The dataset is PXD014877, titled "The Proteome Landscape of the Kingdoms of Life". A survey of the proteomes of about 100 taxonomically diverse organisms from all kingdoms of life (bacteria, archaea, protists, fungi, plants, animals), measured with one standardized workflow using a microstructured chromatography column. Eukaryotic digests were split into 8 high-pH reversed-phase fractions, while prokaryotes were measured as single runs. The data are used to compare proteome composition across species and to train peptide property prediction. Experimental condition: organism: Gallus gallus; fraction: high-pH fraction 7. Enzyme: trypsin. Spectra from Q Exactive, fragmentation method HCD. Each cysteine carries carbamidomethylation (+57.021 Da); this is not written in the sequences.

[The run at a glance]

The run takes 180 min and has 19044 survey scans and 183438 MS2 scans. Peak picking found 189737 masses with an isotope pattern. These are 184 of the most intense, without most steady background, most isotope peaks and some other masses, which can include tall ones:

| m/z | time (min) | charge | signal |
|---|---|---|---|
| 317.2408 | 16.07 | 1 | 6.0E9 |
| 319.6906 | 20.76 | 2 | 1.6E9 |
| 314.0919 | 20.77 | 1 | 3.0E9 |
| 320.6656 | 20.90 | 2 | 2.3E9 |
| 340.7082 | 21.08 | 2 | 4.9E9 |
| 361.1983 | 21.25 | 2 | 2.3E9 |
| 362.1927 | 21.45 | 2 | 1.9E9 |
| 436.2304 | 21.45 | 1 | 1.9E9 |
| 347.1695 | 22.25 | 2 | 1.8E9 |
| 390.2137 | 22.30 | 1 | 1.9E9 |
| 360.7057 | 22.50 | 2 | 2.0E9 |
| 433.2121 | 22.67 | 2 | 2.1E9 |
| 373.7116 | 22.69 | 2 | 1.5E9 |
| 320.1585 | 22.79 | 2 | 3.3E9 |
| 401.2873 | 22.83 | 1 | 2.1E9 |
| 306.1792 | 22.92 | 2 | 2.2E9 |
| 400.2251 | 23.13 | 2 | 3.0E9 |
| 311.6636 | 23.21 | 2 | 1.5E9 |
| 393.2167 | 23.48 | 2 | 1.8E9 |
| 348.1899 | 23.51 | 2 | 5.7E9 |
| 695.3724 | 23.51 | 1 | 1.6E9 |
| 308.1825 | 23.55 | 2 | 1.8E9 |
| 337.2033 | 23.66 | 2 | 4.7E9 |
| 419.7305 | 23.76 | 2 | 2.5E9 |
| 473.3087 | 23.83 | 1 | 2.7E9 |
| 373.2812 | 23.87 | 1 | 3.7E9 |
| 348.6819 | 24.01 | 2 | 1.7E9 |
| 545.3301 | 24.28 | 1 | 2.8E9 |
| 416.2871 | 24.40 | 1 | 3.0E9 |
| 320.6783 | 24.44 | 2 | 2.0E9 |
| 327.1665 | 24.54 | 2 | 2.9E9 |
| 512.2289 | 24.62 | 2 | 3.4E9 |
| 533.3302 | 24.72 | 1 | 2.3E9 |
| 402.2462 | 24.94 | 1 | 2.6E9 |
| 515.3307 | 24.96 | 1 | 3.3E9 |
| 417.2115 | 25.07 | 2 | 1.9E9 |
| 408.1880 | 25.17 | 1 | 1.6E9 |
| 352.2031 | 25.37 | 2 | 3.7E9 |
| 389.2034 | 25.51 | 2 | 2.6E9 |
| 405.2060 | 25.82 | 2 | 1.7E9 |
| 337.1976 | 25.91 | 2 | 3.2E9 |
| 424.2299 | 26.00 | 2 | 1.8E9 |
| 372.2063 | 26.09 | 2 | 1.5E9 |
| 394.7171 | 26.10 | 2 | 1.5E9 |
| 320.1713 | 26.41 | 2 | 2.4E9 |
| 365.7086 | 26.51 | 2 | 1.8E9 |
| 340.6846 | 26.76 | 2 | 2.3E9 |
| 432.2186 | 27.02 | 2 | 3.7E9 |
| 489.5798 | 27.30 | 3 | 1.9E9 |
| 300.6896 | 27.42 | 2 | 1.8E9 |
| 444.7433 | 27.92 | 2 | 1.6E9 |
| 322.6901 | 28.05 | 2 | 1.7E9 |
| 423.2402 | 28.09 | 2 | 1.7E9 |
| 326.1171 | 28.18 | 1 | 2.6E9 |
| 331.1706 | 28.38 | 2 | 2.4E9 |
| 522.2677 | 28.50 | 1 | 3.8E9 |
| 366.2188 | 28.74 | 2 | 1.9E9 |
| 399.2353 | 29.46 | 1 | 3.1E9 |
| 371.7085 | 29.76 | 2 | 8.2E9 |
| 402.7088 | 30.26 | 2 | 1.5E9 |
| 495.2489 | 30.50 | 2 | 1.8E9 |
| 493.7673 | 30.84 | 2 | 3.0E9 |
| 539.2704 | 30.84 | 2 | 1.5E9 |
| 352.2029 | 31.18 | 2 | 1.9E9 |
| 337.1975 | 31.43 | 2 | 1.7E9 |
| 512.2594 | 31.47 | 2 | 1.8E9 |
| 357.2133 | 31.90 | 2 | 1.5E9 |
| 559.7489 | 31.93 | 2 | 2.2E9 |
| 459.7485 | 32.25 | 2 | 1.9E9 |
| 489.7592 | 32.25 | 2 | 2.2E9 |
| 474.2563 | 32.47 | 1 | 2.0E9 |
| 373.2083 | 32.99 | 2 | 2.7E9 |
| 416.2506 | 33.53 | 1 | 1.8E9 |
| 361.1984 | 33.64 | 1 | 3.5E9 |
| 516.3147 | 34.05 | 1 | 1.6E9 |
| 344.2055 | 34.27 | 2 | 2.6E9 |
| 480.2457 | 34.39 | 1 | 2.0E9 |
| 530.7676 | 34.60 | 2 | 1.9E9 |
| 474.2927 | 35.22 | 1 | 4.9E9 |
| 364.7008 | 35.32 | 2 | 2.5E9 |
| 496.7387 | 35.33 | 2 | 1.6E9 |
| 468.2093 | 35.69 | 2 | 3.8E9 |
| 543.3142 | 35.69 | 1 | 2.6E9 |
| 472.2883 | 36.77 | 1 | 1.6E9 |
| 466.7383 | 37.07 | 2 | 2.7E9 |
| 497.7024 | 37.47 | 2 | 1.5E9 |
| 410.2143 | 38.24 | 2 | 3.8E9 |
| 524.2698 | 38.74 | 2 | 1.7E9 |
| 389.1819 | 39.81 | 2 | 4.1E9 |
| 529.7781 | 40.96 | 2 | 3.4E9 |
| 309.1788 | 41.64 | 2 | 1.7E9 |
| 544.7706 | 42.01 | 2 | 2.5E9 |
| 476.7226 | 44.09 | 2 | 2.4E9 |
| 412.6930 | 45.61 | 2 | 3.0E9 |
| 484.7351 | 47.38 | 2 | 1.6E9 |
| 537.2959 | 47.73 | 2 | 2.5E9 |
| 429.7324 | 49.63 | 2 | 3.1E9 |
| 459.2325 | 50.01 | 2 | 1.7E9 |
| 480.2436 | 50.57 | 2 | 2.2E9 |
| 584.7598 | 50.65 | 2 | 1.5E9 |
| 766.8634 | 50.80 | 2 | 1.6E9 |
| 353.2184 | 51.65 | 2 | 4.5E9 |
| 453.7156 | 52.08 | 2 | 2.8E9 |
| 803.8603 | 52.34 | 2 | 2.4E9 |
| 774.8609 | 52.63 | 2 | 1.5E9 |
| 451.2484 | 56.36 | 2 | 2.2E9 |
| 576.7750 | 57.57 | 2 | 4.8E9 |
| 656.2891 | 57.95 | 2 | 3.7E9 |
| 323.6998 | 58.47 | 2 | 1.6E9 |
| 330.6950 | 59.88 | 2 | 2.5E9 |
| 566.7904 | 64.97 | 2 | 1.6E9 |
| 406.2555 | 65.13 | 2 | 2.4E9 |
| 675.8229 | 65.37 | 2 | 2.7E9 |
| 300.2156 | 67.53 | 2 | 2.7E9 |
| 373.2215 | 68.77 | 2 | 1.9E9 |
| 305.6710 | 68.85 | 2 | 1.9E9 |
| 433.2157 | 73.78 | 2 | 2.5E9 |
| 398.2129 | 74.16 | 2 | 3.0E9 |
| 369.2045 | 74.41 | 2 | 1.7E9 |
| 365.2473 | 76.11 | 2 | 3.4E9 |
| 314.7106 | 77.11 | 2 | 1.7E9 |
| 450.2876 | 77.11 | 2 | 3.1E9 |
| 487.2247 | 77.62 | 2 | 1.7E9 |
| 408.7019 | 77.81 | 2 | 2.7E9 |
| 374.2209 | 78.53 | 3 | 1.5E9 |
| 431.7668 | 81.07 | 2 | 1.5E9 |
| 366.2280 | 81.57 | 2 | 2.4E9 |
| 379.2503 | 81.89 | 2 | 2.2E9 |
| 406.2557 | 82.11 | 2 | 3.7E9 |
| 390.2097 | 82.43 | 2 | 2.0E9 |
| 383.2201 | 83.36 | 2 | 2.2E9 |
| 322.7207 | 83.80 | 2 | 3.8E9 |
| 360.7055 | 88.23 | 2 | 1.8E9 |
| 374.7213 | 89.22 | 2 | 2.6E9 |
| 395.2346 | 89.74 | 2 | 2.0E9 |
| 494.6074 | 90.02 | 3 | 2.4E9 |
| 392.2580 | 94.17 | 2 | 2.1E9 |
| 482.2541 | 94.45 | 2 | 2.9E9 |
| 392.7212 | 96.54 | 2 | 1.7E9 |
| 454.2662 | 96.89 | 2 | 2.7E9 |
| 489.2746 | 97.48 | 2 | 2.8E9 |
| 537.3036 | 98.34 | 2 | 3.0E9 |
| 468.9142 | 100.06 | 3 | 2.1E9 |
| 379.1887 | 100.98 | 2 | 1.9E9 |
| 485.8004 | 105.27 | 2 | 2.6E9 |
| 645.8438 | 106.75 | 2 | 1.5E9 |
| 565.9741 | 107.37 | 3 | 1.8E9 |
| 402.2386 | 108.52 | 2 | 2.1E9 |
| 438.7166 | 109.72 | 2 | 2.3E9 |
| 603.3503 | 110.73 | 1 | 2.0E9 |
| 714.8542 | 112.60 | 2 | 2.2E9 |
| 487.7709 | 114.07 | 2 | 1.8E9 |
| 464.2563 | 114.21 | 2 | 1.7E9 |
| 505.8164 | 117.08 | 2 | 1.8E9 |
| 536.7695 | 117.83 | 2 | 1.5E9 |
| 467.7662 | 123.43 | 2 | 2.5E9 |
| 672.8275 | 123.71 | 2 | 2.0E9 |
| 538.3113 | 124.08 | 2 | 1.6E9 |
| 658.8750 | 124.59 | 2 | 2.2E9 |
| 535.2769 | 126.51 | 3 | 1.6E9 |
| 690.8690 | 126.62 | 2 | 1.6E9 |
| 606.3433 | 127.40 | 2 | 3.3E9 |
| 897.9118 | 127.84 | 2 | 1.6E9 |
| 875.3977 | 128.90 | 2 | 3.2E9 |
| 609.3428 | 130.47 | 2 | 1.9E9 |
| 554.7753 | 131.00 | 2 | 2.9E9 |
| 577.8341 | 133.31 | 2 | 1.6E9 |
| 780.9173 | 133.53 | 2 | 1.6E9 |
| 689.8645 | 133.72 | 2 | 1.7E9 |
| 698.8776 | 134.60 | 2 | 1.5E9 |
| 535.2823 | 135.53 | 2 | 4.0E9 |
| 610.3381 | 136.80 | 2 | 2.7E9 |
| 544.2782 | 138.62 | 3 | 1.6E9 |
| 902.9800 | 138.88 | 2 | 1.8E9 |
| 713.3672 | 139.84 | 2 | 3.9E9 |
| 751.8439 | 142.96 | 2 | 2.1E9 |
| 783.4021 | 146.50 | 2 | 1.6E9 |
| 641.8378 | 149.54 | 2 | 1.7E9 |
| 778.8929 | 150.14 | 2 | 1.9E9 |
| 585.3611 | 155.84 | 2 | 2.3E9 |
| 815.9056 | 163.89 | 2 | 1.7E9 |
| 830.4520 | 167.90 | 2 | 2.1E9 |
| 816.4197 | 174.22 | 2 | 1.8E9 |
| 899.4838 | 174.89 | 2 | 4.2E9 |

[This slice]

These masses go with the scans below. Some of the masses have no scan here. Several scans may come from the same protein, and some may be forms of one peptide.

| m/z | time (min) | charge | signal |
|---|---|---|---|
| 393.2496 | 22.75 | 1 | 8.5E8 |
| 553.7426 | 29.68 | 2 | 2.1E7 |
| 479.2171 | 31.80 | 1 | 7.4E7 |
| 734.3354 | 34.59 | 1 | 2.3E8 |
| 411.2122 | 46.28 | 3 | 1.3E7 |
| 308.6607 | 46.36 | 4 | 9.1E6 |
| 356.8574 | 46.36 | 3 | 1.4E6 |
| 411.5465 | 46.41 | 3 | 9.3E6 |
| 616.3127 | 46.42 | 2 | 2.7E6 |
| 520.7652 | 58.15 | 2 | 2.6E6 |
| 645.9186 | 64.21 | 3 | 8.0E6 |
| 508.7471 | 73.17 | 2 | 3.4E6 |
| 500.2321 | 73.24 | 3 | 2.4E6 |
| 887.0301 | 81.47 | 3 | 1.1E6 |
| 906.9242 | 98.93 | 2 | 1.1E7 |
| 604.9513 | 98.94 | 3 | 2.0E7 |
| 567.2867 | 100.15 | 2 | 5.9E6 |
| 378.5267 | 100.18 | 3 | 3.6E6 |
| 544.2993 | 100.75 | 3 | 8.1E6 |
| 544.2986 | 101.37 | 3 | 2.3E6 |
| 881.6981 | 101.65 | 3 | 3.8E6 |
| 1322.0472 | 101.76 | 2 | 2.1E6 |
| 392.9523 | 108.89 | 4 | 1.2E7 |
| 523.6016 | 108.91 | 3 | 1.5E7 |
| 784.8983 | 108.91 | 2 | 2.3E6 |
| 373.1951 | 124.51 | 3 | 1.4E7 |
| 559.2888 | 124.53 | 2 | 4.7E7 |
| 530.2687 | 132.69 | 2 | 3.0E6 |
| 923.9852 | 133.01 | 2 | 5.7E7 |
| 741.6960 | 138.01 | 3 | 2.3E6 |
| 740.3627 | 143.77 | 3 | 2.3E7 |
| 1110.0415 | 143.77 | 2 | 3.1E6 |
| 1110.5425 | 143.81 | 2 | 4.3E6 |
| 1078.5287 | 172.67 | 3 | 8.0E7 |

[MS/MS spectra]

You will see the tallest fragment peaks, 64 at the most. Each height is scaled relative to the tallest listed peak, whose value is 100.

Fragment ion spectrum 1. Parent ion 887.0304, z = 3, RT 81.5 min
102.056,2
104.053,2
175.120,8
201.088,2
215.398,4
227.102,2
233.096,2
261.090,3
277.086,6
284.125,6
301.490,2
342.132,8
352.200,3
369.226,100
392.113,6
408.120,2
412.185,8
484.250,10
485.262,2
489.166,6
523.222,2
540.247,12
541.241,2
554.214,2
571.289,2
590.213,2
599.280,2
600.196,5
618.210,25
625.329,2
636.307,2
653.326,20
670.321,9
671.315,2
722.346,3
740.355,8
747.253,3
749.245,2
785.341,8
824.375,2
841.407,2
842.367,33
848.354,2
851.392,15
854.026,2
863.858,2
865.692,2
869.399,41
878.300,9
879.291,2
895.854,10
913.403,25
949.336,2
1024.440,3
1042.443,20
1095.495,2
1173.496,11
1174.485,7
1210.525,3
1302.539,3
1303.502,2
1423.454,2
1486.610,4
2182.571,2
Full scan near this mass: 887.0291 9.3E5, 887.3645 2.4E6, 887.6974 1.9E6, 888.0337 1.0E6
Ions assigned: 175.12 [y1 +R], 369.23 [y3 +PP], 484.25 [y4 +D], 599.28 [y5 +D], 670.32 [y6 +A], 785.34 [y7 +D], 842.37 [y8 +G], 913.40 [y9 +A], 1042.44 [y10 +E], 1173.50 [y11 +M], 1302.54 [y12 +E], 895.85 [y16 2+], 284.13 [b3 +PGE], 412.19 [b4 +Q], 540.25 [b5 +Q], 653.33 [b6 +L], 740.36 [b7 +S], 869.40 [b8 +E], 1095.50 [b10 +PE], 1210.53 [b11 +D], 1486.61 [b13 +M(+15.99)E], 352.20 [y3-NH3], 1024.44 [y10-H2O], 523.22 [b5-NH3], 636.31 [b6-NH3], 722.35 [b7-H2O], 851.39 [b8-H2O], 625.33 [a6], 841.41 [a8], 201.09 [EA internal], 227.10 [EP internal], 233.10 [EM-CO internal], 261.09 [EM internal], 277.09 [M(+15.99)E internal], 342.13 [PED internal], 392.11 [EDM(+15.99) internal], 489.17 [PEDM(+15.99) internal], 618.21 [PEDM(+15.99)E internal], 749.25 [PEDM(+15.99)EM internal], 102.06 [imm(E)], 104.05 [imm(M)]
Leading candidate: PGEQQLSEPEDM(+15.99)EMEAGDADDPPR
Conf.: 99%
Other candidates: none
Source protein: Ubiquitin carboxyl-terminal hydrolase 7 (USP7, Q6U7I1)

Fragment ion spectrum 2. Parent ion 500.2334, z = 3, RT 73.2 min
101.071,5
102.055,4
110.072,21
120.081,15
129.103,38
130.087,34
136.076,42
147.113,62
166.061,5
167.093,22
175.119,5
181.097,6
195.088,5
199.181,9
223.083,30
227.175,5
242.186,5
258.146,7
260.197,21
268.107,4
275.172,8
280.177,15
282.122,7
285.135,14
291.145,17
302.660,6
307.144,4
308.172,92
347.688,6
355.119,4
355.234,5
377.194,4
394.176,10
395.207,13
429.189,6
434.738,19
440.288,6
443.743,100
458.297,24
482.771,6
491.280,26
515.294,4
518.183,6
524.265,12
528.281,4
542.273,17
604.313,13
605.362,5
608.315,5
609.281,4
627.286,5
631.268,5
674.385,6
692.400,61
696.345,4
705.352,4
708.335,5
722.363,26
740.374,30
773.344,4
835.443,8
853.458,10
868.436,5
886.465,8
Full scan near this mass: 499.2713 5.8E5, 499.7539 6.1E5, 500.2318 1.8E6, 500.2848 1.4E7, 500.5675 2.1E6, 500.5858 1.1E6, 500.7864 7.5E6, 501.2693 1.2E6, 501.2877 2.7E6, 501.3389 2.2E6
Ions assigned: 147.11 [y1 +K], 307.14 [y2 +C], 394.18 [y3 +S], 604.31 [y5 +PI], 302.66 [y5 2+], 518.18 [b4], 631.27 [b5 +I], 129.10 [y1-H2O], 130.09 [y1-NH3], 308.17 [GHI internal], 355.12 [CGH internal], 110.07 [imm(H)], 136.08 [imm(Y)]
Leading candidate: YCGHIYTPISCK
Conf.: 99%
Other candidates: none
Source protein: Ubiquitin carboxyl-terminal hydrolase 7 (USP7, Q6U7I1)

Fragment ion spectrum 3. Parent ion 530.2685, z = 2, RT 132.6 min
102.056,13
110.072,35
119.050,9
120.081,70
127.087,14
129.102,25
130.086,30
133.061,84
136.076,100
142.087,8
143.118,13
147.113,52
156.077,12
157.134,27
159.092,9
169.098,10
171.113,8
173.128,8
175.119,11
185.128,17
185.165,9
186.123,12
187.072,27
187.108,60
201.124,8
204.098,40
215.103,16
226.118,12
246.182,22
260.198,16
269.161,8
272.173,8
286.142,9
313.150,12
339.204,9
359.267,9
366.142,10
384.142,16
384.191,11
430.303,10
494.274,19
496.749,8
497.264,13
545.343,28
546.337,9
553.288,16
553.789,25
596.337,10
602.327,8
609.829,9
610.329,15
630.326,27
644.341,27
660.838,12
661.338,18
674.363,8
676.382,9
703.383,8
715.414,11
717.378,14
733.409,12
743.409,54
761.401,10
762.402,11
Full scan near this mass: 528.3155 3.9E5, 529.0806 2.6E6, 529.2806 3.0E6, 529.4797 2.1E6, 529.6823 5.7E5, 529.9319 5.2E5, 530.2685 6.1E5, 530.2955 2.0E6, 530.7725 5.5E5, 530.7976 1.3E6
Ions assigned: 147.11 [y1 +K], 246.18 [y2 +V], 359.27 [y3 +L], 545.34 [y4 +W], 676.38 [y5 +M], 733.41 [y6 +G], 129.10 [y1-H2O], 130.09 [y1-NH3], 366.14 [b4-H2O], 159.09 [imm(W)]
Leading candidate: (-17.03)-QNTGMWLVK
Conf.: 90%
Other candidates: none
Source protein: General transcription factor IIF subunit 2 (GTF2F2, A0A8V0XDY1)

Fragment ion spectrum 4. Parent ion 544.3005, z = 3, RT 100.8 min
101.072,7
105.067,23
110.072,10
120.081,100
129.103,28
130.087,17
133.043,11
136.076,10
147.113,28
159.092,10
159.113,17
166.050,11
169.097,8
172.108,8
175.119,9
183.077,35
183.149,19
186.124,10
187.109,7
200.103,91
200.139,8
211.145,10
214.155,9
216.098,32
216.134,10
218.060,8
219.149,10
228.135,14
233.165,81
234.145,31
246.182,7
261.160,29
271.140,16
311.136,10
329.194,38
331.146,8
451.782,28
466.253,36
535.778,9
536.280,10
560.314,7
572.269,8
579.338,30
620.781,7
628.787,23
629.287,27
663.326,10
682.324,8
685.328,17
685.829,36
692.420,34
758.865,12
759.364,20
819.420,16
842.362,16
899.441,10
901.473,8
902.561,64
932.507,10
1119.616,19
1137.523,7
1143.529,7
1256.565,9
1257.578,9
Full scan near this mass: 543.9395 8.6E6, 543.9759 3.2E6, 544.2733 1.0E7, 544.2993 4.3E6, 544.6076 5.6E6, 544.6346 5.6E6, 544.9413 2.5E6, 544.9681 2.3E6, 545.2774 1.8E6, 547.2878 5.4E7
Ions assigned: 175.12 [y1 +R], 329.19 [y3 +PG], 466.25 [y4 +H], 579.34 [y5 +I], 692.42 [y6 +I], 902.56 [y8 +PI], 451.78 [y8 2+], 1119.62 [y10 +GC], 560.31 [y10 2+], 200.10 [b2 +AQ], 271.14 [b3 +A], 183.08 [b2-NH3], 172.11 [a2], 331.15 [IGC internal], 101.07 [imm(Q)], 110.07 [imm(H)], 133.04 [imm(C(cam))]
Leading candidate: AQAQIGCPIIIHPGR
Conf.: 99%
Other candidates: none
Source protein: N-acetyltaurine hydrolase (PTER, A0A8V0XHV6)

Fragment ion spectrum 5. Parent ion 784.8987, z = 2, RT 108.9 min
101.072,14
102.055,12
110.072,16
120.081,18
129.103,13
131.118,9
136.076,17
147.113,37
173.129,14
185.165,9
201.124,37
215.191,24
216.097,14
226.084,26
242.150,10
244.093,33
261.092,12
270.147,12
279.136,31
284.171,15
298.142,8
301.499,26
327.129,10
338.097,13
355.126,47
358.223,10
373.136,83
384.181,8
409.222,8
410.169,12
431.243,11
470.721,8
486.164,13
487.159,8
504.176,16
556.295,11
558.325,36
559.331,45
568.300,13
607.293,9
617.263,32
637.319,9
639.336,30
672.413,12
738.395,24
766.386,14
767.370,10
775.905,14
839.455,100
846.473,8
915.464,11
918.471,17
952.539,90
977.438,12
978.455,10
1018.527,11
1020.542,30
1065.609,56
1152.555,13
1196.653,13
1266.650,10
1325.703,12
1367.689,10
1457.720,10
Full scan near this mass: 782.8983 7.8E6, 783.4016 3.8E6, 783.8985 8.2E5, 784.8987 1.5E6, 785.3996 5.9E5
Ions assigned: 147.11 [y1 +K], 284.17 [y2 +H], 431.24 [y3 +F], 568.30 [y4 +H], 639.34 [y5 +A], 839.46 [y7 +TV], 952.54 [y8 +I], 1196.65 [y10 +ML], 1325.70 [y11 +E], 244.09 [b2 +EN], 373.14 [b3 +E], 504.18 [b4 +M], 617.26 [b5 +L], 129.10 [y1-H2O], 226.08 [b2-H2O], 355.13 [b3-H2O], 486.16 [b4-H2O], 102.06 [a1], 216.10 [a2], 173.13 [TV-CO internal], 201.12 [TV internal], 261.09 [EM internal], 409.22 [TVAH internal], 110.07 [imm(H)], 120.08 [imm(F)]
Leading candidate: ENEMLITVAHFHK
Conf.: 99%
Other candidates: none
Source protein: Ubiquitin carboxyl-terminal hydrolase 7 (USP7, Q6U7I1)

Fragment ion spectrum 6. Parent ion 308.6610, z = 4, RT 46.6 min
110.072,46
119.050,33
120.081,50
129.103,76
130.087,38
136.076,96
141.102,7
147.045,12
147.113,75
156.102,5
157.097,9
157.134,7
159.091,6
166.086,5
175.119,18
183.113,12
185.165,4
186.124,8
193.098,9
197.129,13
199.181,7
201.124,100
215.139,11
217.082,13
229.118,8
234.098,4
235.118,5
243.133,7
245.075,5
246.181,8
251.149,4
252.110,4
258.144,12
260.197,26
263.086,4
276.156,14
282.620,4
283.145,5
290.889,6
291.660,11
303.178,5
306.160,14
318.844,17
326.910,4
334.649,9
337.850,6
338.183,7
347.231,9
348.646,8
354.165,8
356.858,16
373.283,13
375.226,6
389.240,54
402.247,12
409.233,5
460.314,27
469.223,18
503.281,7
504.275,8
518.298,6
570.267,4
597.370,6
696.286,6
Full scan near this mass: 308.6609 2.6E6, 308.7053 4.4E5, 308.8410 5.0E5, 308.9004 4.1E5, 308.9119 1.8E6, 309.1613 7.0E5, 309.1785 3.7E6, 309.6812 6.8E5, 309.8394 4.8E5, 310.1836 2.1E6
Ions assigned: 147.11 [y1 +K], 260.20 [y2 +L], 373.28 [y3 +I], 597.37 [y5 +SH], 409.23 [y7 2+ +GY], 318.84 [y8 3+ +H], 337.85 [y9 3+ +G], 356.86 [y10 3+ +G], 129.10 [y1-H2O], 130.09 [y1-NH3], 193.10 [a2], 252.11 [GGH internal], 338.18 [SHI internal], 110.07 [imm(H)], 136.08 [imm(Y)]
Leading candidate: YGGHGYSHILK
Conf.: 99%
Other candidates: none
Source protein: N-acetyltaurine hydrolase (PTER, A0A8V0XHV6)

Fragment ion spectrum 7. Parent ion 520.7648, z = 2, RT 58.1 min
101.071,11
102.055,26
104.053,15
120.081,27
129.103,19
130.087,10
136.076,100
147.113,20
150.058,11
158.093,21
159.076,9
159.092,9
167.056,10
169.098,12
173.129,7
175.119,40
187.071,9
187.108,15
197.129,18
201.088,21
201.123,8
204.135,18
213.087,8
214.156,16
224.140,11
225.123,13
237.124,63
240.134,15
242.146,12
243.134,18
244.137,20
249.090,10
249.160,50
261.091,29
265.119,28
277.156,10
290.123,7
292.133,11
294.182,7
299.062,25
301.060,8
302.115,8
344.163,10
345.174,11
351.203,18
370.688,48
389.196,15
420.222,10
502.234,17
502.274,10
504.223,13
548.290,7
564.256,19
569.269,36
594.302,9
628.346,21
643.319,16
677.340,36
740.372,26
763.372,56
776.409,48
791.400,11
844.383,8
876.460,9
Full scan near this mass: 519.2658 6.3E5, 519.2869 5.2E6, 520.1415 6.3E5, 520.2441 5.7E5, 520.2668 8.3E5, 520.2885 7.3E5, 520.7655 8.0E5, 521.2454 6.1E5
Ions assigned: 147.11 [y1 +K], 420.22 [y3 +WS], 548.29 [y4 +Q], 763.37 [y6 +SQ], 876.46 [y7 +L], 277.16 [b2 +YL], 129.10 [y1-H2O], 130.09 [y1-NH3], 249.16 [a2], 101.07 [imm(Q)], 136.08 [imm(Y)], 159.09 [imm(W)]
Leading candidate: YLSQQWSK selected as M+1
Conf.: 75%
Other candidates: TYVLCTQR, 15%
More than one peptide fits the precursor and some of the fragments.
Source protein: General transcription factor IIF subunit 2 (GTF2F2, A0A8V0XDY1), if the peptide is right

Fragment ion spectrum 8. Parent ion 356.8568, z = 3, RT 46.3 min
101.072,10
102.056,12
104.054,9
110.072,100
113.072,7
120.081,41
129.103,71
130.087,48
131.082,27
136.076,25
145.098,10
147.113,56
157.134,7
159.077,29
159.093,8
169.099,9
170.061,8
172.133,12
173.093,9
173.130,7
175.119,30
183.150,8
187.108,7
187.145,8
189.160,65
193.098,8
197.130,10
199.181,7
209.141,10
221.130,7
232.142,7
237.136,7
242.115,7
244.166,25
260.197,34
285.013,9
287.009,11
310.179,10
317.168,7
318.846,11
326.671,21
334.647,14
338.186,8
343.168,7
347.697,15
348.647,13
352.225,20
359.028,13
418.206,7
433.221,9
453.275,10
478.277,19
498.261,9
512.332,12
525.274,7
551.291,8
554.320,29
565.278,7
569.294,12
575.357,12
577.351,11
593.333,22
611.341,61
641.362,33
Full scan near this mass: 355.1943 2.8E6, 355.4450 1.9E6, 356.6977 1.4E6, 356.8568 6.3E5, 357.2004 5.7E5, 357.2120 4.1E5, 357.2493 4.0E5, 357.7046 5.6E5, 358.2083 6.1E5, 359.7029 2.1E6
Ions assigned: nothing assigned
Leading candidate: unassigned

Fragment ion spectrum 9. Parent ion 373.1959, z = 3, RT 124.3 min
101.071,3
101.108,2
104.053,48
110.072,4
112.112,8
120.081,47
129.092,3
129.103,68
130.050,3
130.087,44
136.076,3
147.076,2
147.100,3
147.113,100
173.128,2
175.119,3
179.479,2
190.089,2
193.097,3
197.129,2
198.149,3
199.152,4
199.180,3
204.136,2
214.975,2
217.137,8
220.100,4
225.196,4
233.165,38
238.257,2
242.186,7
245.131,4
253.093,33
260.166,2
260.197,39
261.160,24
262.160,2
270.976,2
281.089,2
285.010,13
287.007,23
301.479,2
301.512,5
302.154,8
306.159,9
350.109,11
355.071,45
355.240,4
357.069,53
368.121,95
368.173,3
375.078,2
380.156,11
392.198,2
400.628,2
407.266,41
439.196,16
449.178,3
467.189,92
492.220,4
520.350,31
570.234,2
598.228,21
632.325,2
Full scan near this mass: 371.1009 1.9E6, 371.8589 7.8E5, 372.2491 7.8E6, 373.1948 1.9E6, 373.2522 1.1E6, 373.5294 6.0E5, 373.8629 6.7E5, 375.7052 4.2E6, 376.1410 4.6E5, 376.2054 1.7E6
Ions assigned: 147.11 [y1 +K], 260.20 [y2 +L], 407.27 [y3 +F], 204.14 [y3 2+], 520.35 [y4 +L], 253.09 [b2 +DH], 368.12 [b3 +D], 467.19 [b4 +V], 598.23 [b5 +M], 129.10 [y1-H2O], 130.09 [y1-NH3], 242.19 [y2-H2O], 350.11 [b3-H2O], 449.18 [b4-H2O], 439.20 [a4], 570.23 [a5], 217.14 [ML-CO internal], 233.17 [LF-CO internal], 245.13 [ML internal], 261.16 [LF internal], 392.20 [MLF internal], 101.11 [imm(K)], 104.05 [imm(M)], 110.07 [imm(H)], 120.08 [imm(F)]
Leading candidate: DHDVMLFLK
Conf.: 99%
Other candidates: none
Source protein: Ubiquitin carboxyl-terminal hydrolase 7 (USP7, Q6U7I1)

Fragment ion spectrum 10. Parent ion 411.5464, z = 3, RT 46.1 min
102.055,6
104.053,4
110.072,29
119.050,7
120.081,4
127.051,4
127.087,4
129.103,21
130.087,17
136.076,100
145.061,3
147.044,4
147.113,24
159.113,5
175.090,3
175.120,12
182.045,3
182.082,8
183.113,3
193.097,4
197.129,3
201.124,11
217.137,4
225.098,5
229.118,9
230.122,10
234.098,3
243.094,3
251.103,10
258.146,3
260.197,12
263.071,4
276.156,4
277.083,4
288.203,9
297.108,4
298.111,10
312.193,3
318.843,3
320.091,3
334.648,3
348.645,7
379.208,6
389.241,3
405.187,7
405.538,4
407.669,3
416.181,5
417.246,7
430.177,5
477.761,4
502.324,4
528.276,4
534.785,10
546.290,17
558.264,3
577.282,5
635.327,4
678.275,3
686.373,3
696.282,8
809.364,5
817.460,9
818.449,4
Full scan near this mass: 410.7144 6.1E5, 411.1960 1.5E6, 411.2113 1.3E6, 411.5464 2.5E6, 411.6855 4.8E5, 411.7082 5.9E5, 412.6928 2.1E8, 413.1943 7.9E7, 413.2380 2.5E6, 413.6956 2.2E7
Ions assigned: 147.11 [y1 +K], 260.20 [y2 +L], 817.46 [y7], 477.76 [y8 2+ +H], 318.84 [y8 3+], 534.79 [y10 2+ +GG], 430.18 [b8 2+], 129.10 [y1-H2O], 130.09 [y1-NH3], 193.10 [a2], 405.54 [precursor-NH3 3+], 225.10 [SH internal], 251.10 [YS internal], 110.07 [imm(H)], 136.08 [imm(Y)]
Leading candidate: YGGHGYSHILK selected as M+1
Conf.: 99%
Other candidates: none
Source protein: N-acetyltaurine hydrolase (PTER, A0A8V0XHV6)

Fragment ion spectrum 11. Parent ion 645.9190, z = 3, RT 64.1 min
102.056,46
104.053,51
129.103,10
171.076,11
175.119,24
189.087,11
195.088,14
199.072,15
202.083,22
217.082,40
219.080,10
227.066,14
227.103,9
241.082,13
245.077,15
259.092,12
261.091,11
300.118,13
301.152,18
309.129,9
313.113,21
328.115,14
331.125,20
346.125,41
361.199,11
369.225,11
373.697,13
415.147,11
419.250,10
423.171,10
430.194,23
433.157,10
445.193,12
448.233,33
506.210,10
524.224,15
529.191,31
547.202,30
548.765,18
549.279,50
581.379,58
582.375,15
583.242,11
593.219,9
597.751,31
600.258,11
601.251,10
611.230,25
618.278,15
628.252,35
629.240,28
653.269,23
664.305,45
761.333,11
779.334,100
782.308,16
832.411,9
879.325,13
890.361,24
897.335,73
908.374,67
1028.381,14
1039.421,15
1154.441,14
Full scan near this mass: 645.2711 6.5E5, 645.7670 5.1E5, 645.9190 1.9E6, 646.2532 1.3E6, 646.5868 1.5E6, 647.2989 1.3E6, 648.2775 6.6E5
Ions assigned: 175.12 [y1 +R], 361.20 [y2 +W], 448.23 [y3 +S], 549.28 [y4 +T], 664.31 [y5 +D], 779.33 [y6 +D], 908.37 [y7 +E], 1039.42 [y8 +M], 1154.44 [y9 +D], 195.09 [b2 +GH], 309.13 [b3 +N], 423.17 [b4 +N], 524.22 [b5 +T], 653.27 [b6 +E], 782.31 [b7 +E], 897.34 [b8 +D], 1028.38 [b9 +M], 761.33 [y6-H2O], 890.36 [y7-H2O], 506.21 [b5-H2O], 879.33 [b8-H2O], 171.08 [TS-H2O internal], 189.09 [TS internal], 199.07 [DT-H2O internal], 217.08 [DT internal], 227.07 [ED-H2O internal], 241.08 [EE-H2O internal], 245.08 [ED internal], 259.09 [EE internal], 261.09 [ME internal], 102.06 [imm(E)], 104.05 [imm(M)]
Leading candidate: GHNNTEEDMEDDTSWR
Conf.: 99%
Other candidates: none
Source protein: Ubiquitin carboxyl-terminal hydrolase 7 (USP7, Q6U7I1)

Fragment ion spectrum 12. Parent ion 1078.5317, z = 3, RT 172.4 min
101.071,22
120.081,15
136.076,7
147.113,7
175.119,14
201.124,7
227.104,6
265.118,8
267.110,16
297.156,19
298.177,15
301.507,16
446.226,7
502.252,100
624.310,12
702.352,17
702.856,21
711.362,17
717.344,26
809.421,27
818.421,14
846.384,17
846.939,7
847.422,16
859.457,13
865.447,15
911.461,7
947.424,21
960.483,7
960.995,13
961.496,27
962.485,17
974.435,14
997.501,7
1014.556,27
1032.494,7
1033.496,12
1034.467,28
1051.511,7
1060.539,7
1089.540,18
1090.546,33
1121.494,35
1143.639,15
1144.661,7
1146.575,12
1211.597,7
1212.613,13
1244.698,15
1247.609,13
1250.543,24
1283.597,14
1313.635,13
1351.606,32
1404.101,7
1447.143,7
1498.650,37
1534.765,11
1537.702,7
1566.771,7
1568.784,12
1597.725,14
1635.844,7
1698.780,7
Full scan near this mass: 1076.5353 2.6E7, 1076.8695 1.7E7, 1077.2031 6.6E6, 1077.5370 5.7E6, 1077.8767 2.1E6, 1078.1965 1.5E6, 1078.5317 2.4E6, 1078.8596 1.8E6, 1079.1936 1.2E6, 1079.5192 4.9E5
Ions assigned: 147.11 [y1 +K], 502.25 [y4 +PEE], 717.34 [y6 +SQ], 846.38 [y7 +E], 947.42 [y8 +T], 1034.47 [y9 +S], 1121.49 [y10 +S], 1250.54 [y11 +E], 1351.61 [y12 +T], 1498.65 [y13 +F], 1597.73 [y14 +V], 1698.78 [y15 +T], 267.11 [b2 +EH], 624.31 [b5 +PFL], 865.45 [b7 +LQ], 711.36 [b13 2+], 1635.84 [b15 +LT], 818.42 [b15 2+], 961.50 [b8-H2O], 962.49 [b8-NH3], 702.35 [b13-H2O 2+], 702.86 [b13-NH3 2+], 809.42 [b15-H2O 2+], 859.46 [b16-NH3 2+], 201.12 [TV internal], 227.10 [PE internal], 101.07 [imm(Q)], 120.08 [imm(F)]
Leading candidate: EHPFLLQNVGGQTLTVFTESSTESQPEEK selected as M+1
Conf.: 99%
Other candidates: none
Source protein: General transcription factor IIF subunit 2 (GTF2F2, A0A8V0XDY1)

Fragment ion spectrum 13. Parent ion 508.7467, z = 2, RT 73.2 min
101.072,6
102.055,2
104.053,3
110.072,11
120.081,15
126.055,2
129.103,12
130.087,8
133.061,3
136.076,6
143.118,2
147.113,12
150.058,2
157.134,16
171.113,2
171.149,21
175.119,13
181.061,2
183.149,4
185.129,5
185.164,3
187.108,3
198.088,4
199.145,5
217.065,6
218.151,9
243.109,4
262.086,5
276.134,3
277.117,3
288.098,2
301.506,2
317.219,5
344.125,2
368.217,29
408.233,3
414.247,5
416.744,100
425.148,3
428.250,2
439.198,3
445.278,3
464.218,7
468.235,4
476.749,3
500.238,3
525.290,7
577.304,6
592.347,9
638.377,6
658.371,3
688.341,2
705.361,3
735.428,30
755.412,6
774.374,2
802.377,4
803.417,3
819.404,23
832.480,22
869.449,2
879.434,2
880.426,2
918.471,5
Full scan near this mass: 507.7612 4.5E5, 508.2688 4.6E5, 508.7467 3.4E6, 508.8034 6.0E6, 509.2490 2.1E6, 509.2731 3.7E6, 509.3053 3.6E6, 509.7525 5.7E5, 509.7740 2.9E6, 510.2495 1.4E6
Ions assigned: 147.11 [y1 +K], 218.15 [y2 +A], 317.22 [y3 +V], 445.28 [y4 +Q], 592.35 [y5 +F], 755.41 [y6 +Y], 869.45 [y7 +N], 262.09 [b2 +M(+15.99)N], 425.15 [b3 +Y], 129.10 [y1-H2O], 130.09 [y1-NH3], 428.25 [y4-NH3], 198.09 [b2-CH4SO], 476.75 [precursor-CH4SO 2+], 500.24 [precursor-NH3 2+], 101.07 [imm(Q)], 104.05 [imm(M)], 120.08 [imm(F)], 136.08 [imm(Y)]
Leading candidate: M(+15.99)NYFQVAK
Conf.: 99%
Other candidates: none
Source protein: Ubiquitin carboxyl-terminal hydrolase 7 (USP7, Q6U7I1)

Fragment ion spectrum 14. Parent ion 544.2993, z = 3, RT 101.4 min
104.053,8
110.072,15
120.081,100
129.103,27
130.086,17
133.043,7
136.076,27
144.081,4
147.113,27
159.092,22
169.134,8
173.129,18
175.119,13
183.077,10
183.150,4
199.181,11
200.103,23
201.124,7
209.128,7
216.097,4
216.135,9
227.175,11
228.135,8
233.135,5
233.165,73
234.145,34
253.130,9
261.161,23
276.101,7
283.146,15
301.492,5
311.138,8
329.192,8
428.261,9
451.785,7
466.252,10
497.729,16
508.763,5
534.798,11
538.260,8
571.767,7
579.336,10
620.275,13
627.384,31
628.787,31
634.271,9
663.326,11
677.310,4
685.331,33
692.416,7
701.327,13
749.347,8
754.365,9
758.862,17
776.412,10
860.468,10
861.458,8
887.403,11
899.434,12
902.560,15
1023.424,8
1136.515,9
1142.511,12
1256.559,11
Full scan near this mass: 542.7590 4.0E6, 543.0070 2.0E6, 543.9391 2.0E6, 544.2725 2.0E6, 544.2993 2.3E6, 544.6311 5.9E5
The same precursor as scan 4. The peaks in common include that scan's b2, y1, y3, y4, y5, y6, y8 and y8 2+.
Ions assigned: 175.12 [y1 +R], 329.19 [y3 +PG], 466.25 [y4 +H], 579.34 [y5 +I], 692.42 [y6 +I], 902.56 [y8 +PI], 451.79 [y8 2+], 200.10 [b2 +AQ], 183.08 [b2-NH3], 253.13 [b3-H2O], 110.07 [imm(H)], 133.04 [imm(C(cam))]
Leading candidate: AQAQIGCPIIIHPGR
Conf.: 90%
Other candidates: none
Source protein: N-acetyltaurine hydrolase (PTER, A0A8V0XHV6)

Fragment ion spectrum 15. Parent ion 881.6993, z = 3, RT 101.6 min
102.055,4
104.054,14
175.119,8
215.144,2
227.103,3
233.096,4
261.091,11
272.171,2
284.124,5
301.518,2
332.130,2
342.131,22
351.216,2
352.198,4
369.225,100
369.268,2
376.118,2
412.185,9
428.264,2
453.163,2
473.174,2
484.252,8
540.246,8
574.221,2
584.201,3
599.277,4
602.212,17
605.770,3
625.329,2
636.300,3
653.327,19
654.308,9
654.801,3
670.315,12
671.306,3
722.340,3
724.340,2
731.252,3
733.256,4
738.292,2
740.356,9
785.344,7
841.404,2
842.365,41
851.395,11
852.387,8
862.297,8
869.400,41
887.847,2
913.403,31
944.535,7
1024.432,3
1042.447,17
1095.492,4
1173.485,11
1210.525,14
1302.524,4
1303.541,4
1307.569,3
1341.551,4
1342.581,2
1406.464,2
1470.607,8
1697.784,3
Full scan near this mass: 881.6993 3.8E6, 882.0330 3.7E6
Against scan 1, this peptide measures about 15.99 Da lighter. Shared peaks include that scan's y5, y6, y7, y8, y9, y10, y11 and y12. Shifted by that mass, divided by the ion's charge: scan 1's b13 to 1470.61, y16 2+ to 887.85.
Ions assigned: 175.12 [y1 +R], 272.17 [y2 +P], 369.23 [y3 +P], 484.25 [y4 +D], 599.28 [y5 +D], 670.32 [y6 +A], 785.34 [y7 +D], 842.37 [y8 +G], 913.40 [y9 +A], 1042.45 [y10 +E], 1173.49 [y11 +M], 1302.52 [y12 +E], 887.85 [y16 2+], 284.12 [b3 +PGE], 412.19 [b4 +Q], 540.25 [b5 +Q], 653.33 [b6 +L], 740.36 [b7 +S], 869.40 [b8 +E], 1095.49 [b10 +PE], 1210.53 [b11 +D], 1470.61 [b13 +ME], 351.22 [y3-H2O], 352.20 [y3-NH3], 1024.43 [y10-H2O], 636.30 [b6-NH3], 851.40 [b8-H2O], 625.33 [a6], 841.40 [a8], 227.10 [EP internal], 233.10 [ME-CO internal], 261.09 [ME internal], 332.13 [MEA internal], 342.13 [PED internal], 376.12 [EDM internal], 602.21 [PEDME internal], 733.26 [PEDMEM internal], 102.06 [imm(E)], 104.05 [imm(M)]
Leading candidate: PGEQQLSEPEDMEMEAGDADDPPR
Conf.: 99%
Other candidates: none
Source protein: Ubiquitin carboxyl-terminal hydrolase 7 (USP7, Q6U7I1)

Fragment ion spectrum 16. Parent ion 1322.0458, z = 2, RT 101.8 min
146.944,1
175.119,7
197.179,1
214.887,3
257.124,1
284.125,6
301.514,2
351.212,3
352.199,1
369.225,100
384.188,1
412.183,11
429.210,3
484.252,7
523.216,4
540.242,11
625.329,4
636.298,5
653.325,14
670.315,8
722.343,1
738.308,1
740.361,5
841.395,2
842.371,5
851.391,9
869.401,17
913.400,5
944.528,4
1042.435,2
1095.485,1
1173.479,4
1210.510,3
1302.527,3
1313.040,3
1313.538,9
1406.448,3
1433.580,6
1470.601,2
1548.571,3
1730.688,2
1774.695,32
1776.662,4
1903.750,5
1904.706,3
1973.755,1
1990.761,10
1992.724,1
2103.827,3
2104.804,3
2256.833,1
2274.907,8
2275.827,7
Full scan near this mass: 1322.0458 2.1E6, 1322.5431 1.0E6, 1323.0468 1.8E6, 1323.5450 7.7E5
The same neutral mass as scan 15, in a different charge state and at about the same time. Recurring here: that scan's y3, y4, y6, y8, y9, y10, y11 and y12.
Ions assigned: 175.12 [y1 +R], 369.23 [y3 +PP], 484.25 [y4 +D], 670.32 [y6 +AD], 842.37 [y8 +GD], 913.40 [y9 +A], 1042.44 [y10 +E], 1173.48 [y11 +M], 1302.53 [y12 +E], 1433.58 [y13 +M], 1548.57 [y14 +D], 1774.70 [y16 +PE], 1903.75 [y17 +E], 1990.76 [y18 +S], 2103.83 [y19 +L], 284.13 [b3 +PGE], 412.18 [b4 +Q], 540.24 [b5 +Q], 653.33 [b6 +L], 740.36 [b7 +S], 869.40 [b8 +E], 1095.49 [b10 +PE], 1210.51 [b11 +D], 1470.60 [b13 +ME], 1730.69 [b15 +ME], 1973.76 [b18 +AGD], 2274.91 [b21 +ADD], 351.21 [y3-H2O], 352.20 [y3-NH3], 523.22 [b5-NH3], 636.30 [b6-NH3], 722.34 [b7-H2O], 851.39 [b8-H2O], 2256.83 [b21-H2O], 384.19 [a4], 625.33 [a6], 1313.04 [precursor-H2O 2+], 1313.54 [precursor-NH3 2+], 257.12 [QQ internal]
Leading candidate: PGEQQLSEPEDMEMEAGDADDPPR
Conf.: 99%
Other candidates: none
Source protein: Ubiquitin carboxyl-terminal hydrolase 7 (USP7, Q6U7I1)

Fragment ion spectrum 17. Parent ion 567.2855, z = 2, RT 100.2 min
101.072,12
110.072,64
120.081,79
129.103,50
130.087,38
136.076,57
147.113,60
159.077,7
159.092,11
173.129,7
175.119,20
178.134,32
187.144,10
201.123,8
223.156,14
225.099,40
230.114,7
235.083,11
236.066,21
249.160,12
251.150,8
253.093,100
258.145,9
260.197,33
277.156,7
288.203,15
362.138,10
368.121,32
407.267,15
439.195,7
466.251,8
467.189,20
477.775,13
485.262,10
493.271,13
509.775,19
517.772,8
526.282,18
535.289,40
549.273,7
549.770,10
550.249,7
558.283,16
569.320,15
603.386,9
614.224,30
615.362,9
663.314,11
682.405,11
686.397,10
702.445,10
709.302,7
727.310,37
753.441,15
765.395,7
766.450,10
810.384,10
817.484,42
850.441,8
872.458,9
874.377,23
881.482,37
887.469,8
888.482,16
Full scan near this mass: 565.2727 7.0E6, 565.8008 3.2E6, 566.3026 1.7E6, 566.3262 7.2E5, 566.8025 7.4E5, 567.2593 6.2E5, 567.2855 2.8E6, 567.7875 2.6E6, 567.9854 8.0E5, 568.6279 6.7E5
Against scan 9, the neutral mass is about 15.99 Da heavier. Shared peaks include scan 9's b2, b3, b4, y1, y2 and y3. Moved by the same mass: that scan's b5 to 614.22.
Ions assigned: 147.11 [y1 +K], 260.20 [y2 +L], 407.27 [y3 +F], 766.45 [y6 +VM(+15.99)L], 881.48 [y7 +D], 509.78 [y8 2+ +H], 253.09 [b2 +DH], 368.12 [b3 +D], 467.19 [b4 +V], 614.22 [b5 +M(+15.99)], 727.31 [b6 +L], 874.38 [b7 +F], 129.10 [y1-H2O], 130.09 [y1-NH3], 603.39 [y5-CH4SO], 817.48 [y7-CH4SO], 477.78 [y8-CH4SO 2+], 235.08 [b2-H2O], 663.31 [b6-CH4SO], 709.30 [b6-H2O], 810.38 [b7-CH4SO], 225.10 [a2], 439.20 [a4], 535.29 [precursor-CH4SO 2+], 558.28 [precursor-H2O 2+], 362.14 [DVM(+15.99) internal], 110.07 [imm(H)], 120.08 [imm(F)]
Leading candidate: DHDVM(+15.99)LFLK
Conf.: 99%
Other candidates: none
Source protein: Ubiquitin carboxyl-terminal hydrolase 7 (USP7, Q6U7I1)

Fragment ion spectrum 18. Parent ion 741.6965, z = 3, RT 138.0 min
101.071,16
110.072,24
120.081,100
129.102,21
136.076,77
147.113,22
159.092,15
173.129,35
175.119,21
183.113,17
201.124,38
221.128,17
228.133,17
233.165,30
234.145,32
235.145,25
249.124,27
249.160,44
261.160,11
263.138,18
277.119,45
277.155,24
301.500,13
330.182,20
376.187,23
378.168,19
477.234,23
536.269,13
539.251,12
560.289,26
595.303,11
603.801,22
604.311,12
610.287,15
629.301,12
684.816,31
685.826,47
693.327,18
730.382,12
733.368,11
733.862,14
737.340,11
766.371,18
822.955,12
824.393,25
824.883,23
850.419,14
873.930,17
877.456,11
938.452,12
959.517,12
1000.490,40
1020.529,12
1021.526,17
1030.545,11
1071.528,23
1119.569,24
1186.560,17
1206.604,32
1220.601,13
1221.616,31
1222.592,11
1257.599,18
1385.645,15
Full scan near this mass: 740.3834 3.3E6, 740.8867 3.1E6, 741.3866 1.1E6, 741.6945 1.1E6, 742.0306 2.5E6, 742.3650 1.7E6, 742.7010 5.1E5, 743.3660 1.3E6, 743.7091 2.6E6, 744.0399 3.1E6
Ions assigned: 147.11 [y1 +K], 234.15 [y2 +S], 539.25 [y4 +W(+3.99)D], 610.29 [y5 +A], 766.37 [y7 +GV], 1000.49 [y9 +PH], 1071.53 [y10 +A], 536.27 [y10 2+], 1186.56 [y11 +D], 1257.60 [y12 +A], 629.30 [y12 2+], 1385.65 [y13 +Q], 693.33 [y13 2+], 824.39 [y15 2+ +YV], 873.93 [y16 2+ +V], 938.45 [y17 2+ +E], 201.12 [b2 +VT], 477.23 [b4 +FE], 129.10 [y1-H2O], 684.82 [y13-NH3 2+], 733.86 [y14-H2O 2+], 183.11 [b2-H2O], 330.18 [b3-H2O], 173.13 [a2], 221.13 [TF-CO internal], 228.13 [VQ internal], 235.15 [VY-CO internal], 249.12 [TF internal], 263.14 [VY internal], 277.12 [FE internal], 376.19 [FEV internal], 378.17 [TFE internal], 101.07 [imm(Q)], 110.07 [imm(H)], 120.08 [imm(F)], 136.08 [imm(Y)], 159.09 [imm(W)]
Leading candidate: VTFEVYVQADAPHGVAW(+3.99)DSK
Conf.: 90%
Other candidates: none
Source protein: Ubiquitin carboxyl-terminal hydrolase 7 (USP7, Q6U7I1)

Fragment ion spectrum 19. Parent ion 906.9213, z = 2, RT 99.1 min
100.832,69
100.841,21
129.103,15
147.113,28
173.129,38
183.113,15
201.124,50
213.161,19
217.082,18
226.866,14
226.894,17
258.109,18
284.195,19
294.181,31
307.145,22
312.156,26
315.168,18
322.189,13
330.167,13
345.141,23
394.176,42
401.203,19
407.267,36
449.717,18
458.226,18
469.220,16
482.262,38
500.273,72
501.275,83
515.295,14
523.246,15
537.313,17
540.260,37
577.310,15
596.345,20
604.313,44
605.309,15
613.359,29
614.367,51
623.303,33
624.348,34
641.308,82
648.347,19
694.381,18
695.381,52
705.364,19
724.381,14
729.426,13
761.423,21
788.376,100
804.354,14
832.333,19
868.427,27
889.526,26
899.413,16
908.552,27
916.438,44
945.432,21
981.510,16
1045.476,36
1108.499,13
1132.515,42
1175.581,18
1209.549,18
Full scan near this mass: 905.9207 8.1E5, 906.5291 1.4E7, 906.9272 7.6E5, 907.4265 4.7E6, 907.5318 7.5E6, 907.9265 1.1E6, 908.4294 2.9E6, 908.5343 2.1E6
Compared with scan 2, this peptide measures about 314.15 Da heavier. The peaks in common include that scan's y1, y2, y3 and y5. Shifted by that mass: scan 2's b4 to 832.33 (b7 here), b5 to 945.43 (b8 here).
Ions assigned: 147.11 [y1 +K], 307.15 [y2 +C], 394.18 [y3 +S], 604.31 [y5 +PI], 705.36 [y6 +T], 868.43 [y7 +Y], 981.51 [y8 +I], 1175.58 [y10 +GH], 201.12 [b2 +SL], 315.17 [b3 +N], 832.33 [b7], 945.43 [b8 +I], 1108.50 [b9 +Y], 1209.55 [b10 +T], 129.10 [y1-H2O], 183.11 [b2-H2O], 173.13 [a2], 804.35 [a7]
Leading candidate: SLNYCGHIYTPISCK
Conf.: 99%
Other candidates: none
Source protein: Ubiquitin carboxyl-terminal hydrolase 7 (USP7, Q6U7I1)

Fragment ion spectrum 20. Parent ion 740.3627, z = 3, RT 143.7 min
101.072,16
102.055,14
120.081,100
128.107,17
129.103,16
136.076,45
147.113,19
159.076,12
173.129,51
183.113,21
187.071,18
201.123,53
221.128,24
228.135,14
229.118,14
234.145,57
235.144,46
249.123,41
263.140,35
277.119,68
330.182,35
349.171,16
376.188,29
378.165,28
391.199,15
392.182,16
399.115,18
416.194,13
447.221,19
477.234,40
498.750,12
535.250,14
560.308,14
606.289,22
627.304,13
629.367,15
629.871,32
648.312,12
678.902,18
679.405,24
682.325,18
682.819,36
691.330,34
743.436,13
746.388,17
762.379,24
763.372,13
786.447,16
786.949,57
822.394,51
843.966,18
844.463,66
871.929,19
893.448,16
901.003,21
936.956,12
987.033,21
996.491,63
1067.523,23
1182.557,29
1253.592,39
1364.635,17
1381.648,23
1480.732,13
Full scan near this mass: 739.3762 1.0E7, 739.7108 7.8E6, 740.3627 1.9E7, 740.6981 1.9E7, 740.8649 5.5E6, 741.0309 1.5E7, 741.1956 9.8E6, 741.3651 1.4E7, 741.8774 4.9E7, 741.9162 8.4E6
Relative to scan 18, the neutral mass is about 4.00 Da lighter. Recurring here: scan 18's b2, b4, y1 and y2. Shifted by that mass: scan 18's y4 to 535.25, y5 to 606.29, y7 to 762.38, y9 to 996.49, y10 to 1067.52.
Ions assigned: 147.11 [y1 +K], 234.15 [y2 +S], 349.17 [y3 +D], 535.25 [y4 +W], 606.29 [y5 +A], 762.38 [y7 +GV], 996.49 [y9 +PH], 498.75 [y9 2+], 1067.52 [y10 +A], 1182.56 [y11 +D], 1253.59 [y12 +A], 627.30 [y12 2+], 1381.65 [y13 +Q], 691.33 [y13 2+], 1480.73 [y14 +V], 822.39 [y15 2+ +Y], 871.93 [y16 2+ +V], 201.12 [b2 +VT], 477.23 [b4 +FE], 129.10 [y1-H2O], 1364.64 [y13-NH3], 682.33 [y13-H2O 2+], 682.82 [y13-NH3 2+], 183.11 [b2-H2O], 330.18 [b3-H2O], 173.13 [a2], 221.13 [TF-CO internal], 228.14 [VQ internal], 229.12 [EV internal], 235.14 [VY-CO internal], 249.12 [TF internal], 263.14 [VY internal], 277.12 [FE internal], 376.19 [FEV internal], 378.17 [TFE internal], 391.20 [YVQ internal], 392.18 [EVY internal], 101.07 [imm(Q)], 102.06 [imm(E)], 120.08 [imm(F)], 136.08 [imm(Y)]
Leading candidate: VTFEVYVQADAPHGVAWDSK
Conf.: 99%
Other candidates: none
Source protein: Ubiquitin carboxyl-terminal hydrolase 7 (USP7, Q6U7I1)
Looks chimeric with: EGFGHLSPTGNTEFWLGNEK, charge 3, m/z 740.68; its peaks: 187.07 [b2], 447.22 [y4], 560.31 [y5], 746.39 [y6], 893.45 [y7]

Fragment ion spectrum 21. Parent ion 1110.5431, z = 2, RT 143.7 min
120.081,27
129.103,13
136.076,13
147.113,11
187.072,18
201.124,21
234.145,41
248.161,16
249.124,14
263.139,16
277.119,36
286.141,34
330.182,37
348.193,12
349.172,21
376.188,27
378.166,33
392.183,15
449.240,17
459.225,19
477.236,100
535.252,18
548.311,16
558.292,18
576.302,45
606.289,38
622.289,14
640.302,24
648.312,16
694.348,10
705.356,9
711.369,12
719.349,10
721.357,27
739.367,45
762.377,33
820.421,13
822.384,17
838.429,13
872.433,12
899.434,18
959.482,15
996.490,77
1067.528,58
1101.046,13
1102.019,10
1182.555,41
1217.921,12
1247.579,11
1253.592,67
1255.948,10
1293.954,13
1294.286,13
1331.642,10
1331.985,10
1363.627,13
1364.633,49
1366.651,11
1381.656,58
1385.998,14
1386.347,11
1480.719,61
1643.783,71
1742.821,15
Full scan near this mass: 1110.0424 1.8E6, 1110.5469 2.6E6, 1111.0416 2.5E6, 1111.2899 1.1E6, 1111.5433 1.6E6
Ions assigned: 147.11 [y1 +K], 234.15 [y2 +S], 349.17 [y3 +D], 535.25 [y4 +W], 606.29 [y5 +A], 705.36 [y6 +V], 762.38 [y7 +G], 899.43 [y8 +H], 996.49 [y9 +P], 1067.53 [y10 +A], 1182.56 [y11 +D], 1253.59 [y12 +A], 1381.66 [y13 +Q], 1480.72 [y14 +V], 1643.78 [y15 +Y], 201.12 [b2 +VT], 348.19 [b3 +F], 477.24 [b4 +E], 576.30 [b5 +V], 739.37 [b6 +Y], 838.43 [b7 +V], 129.10 [y1-H2O], 1364.63 [y13-NH3], 330.18 [b3-H2O], 459.23 [b4-H2O], 558.29 [b5-H2O], 721.36 [b6-H2O], 820.42 [b7-H2O], 449.24 [a4], 548.31 [a5], 711.37 [a6], 1101.05 [precursor-H2O 2+], 187.07 [AD internal], 249.12 [TF internal], 263.14 [VY internal], 277.12 [FE internal], 376.19 [FEV internal], 378.17 [TFE internal], 392.18 [EVY internal], 120.08 [imm(F)], 136.08 [imm(Y)]
Leading candidate: VTFEVYVQADAPHGVAWDSK selected as M+1
Conf.: 99%
Other candidates: none
Source protein: Ubiquitin carboxyl-terminal hydrolase 7 (USP7, Q6U7I1)

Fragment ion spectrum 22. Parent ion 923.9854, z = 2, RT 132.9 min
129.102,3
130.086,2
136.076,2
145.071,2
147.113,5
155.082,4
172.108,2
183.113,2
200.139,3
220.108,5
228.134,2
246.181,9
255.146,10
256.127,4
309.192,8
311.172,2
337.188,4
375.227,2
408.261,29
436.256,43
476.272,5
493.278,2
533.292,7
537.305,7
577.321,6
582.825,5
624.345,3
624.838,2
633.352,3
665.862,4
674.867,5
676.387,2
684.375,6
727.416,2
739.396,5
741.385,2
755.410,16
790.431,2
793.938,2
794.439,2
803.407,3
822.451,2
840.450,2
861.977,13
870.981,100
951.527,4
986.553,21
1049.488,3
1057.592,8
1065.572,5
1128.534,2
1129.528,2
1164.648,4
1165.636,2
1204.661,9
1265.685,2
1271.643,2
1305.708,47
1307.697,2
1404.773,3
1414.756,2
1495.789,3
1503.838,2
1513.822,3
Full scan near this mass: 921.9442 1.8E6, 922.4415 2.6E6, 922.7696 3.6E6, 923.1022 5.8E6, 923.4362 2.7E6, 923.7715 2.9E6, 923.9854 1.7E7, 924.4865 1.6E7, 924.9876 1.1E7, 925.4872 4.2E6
Ions assigned: nothing assigned
Leading candidate: no reliable match

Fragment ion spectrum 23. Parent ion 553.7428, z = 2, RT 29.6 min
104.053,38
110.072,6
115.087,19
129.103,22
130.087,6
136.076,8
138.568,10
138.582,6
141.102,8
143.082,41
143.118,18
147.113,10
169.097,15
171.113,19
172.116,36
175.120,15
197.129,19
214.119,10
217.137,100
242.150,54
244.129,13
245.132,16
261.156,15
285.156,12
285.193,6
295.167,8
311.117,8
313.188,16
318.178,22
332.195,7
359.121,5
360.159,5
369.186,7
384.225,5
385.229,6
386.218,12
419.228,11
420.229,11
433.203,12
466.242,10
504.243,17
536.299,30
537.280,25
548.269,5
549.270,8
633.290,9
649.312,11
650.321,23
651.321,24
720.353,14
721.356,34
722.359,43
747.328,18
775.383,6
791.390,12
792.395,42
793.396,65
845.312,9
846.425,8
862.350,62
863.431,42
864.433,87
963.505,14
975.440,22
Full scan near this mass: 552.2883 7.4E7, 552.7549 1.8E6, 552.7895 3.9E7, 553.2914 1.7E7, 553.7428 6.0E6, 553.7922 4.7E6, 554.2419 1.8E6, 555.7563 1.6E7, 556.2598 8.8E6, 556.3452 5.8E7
Ions assigned: 147.11 [y1 +K], 261.16 [y2 +N], 318.18 [y3 +G], 433.20 [y4 +D], 504.24 [y5 +A], 633.29 [y6 +E], 747.33 [y7 +N], 862.35 [y8 +D], 975.44 [y9 +L], 245.13 [b2 +ML], 360.16 [b3 +D], 129.10 [y1-H2O], 130.09 [y1-NH3], 244.13 [y2-NH3], 217.14 [a2], 359.12 [DNE internal], 104.05 [imm(M)]
Leading candidate: MLDNEADGNK
Conf.: 99%
Other candidates: none
Source protein: Ubiquitin carboxyl-terminal hydrolase 7 (USP7, Q6U7I1)

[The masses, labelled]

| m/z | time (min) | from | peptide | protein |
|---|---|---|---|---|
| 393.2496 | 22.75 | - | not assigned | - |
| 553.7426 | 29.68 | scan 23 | MLDNEADGNK | USP7 |
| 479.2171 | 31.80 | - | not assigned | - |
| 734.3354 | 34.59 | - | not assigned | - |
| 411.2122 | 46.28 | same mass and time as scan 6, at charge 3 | YGGHGYSHILK | PTER |
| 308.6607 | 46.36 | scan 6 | YGGHGYSHILK | PTER |
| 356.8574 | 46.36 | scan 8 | not assigned | - |
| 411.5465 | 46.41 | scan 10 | YGGHGYSHILK selected as M+1 | PTER |
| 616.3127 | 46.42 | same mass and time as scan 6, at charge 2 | YGGHGYSHILK | PTER |
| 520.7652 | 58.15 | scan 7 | YLSQQWSK selected as M+1 (uncertain) | GTF2F2, if the peptide is right |
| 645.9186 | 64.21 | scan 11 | GHNNTEEDMEDDTSWR | USP7 |
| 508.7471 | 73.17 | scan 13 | M(+15.99)NYFQVAK | USP7 |
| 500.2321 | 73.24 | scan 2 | YCGHIYTPISCK | USP7 |
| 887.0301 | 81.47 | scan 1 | PGEQQLSEPEDM(+15.99)EMEAGDADDPPR | USP7 |
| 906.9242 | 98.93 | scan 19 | SLNYCGHIYTPISCK | USP7 |
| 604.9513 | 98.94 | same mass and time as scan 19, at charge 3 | SLNYCGHIYTPISCK | USP7 |
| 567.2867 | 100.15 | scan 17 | DHDVM(+15.99)LFLK | USP7 |
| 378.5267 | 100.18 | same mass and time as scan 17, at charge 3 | DHDVM(+15.99)LFLK | USP7 |
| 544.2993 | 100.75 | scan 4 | AQAQIGCPIIIHPGR | PTER |
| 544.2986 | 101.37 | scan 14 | AQAQIGCPIIIHPGR | PTER |
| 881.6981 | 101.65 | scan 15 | PGEQQLSEPEDMEMEAGDADDPPR | USP7 |
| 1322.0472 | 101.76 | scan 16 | PGEQQLSEPEDMEMEAGDADDPPR | USP7 |
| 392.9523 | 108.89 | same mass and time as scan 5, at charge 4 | ENEMLITVAHFHK | USP7 |
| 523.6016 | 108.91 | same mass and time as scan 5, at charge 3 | ENEMLITVAHFHK | USP7 |
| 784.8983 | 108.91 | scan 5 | ENEMLITVAHFHK | USP7 |
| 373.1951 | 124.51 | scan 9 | DHDVMLFLK | USP7 |
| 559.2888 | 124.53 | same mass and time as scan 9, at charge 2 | DHDVMLFLK | USP7 |
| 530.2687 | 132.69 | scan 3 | (-17.03)-QNTGMWLVK | GTF2F2 |
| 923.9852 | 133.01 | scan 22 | not assigned | - |
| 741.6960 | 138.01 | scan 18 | VTFEVYVQADAPHGVAW(+3.99)DSK | USP7 |
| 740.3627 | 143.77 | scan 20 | VTFEVYVQADAPHGVAWDSK | USP7 |
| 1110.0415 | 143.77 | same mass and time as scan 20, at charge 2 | VTFEVYVQADAPHGVAWDSK | USP7 |
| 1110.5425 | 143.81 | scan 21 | VTFEVYVQADAPHGVAWDSK selected as M+1 | USP7 |
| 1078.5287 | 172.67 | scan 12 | EHPFLLQNVGGQTLTVFTESSTESQPEEK selected as M+1 | GTF2F2 |

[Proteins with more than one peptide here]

- Scans 1, 2, 5, 9, 11, 13, 15, 16, 17, 18, 19, 20, 21 and 23: 9 peptides of Ubiquitin carboxyl-terminal hydrolase 7 (USP7, Q6U7I1). These scans cover residues 12-35, 51-66, 189-208, 637-646, 682-690, 698-712, 817-824 and 985-997 of its 1101 residues.
- Scans 3 and 12: 2 peptides of General transcription factor IIF subunit 2 (GTF2F2, A0A8V0XDY1). These scans cover residues 92-100 and 158-186 of its 340 residues. Scan 7 may belong here too.
- Scans 4, 6, 10 and 14: 2 peptides of N-acetyltaurine hydrolase (PTER, A0A8V0XHV6). These scans cover residues 190-204 and 308-318 of its 349 residues.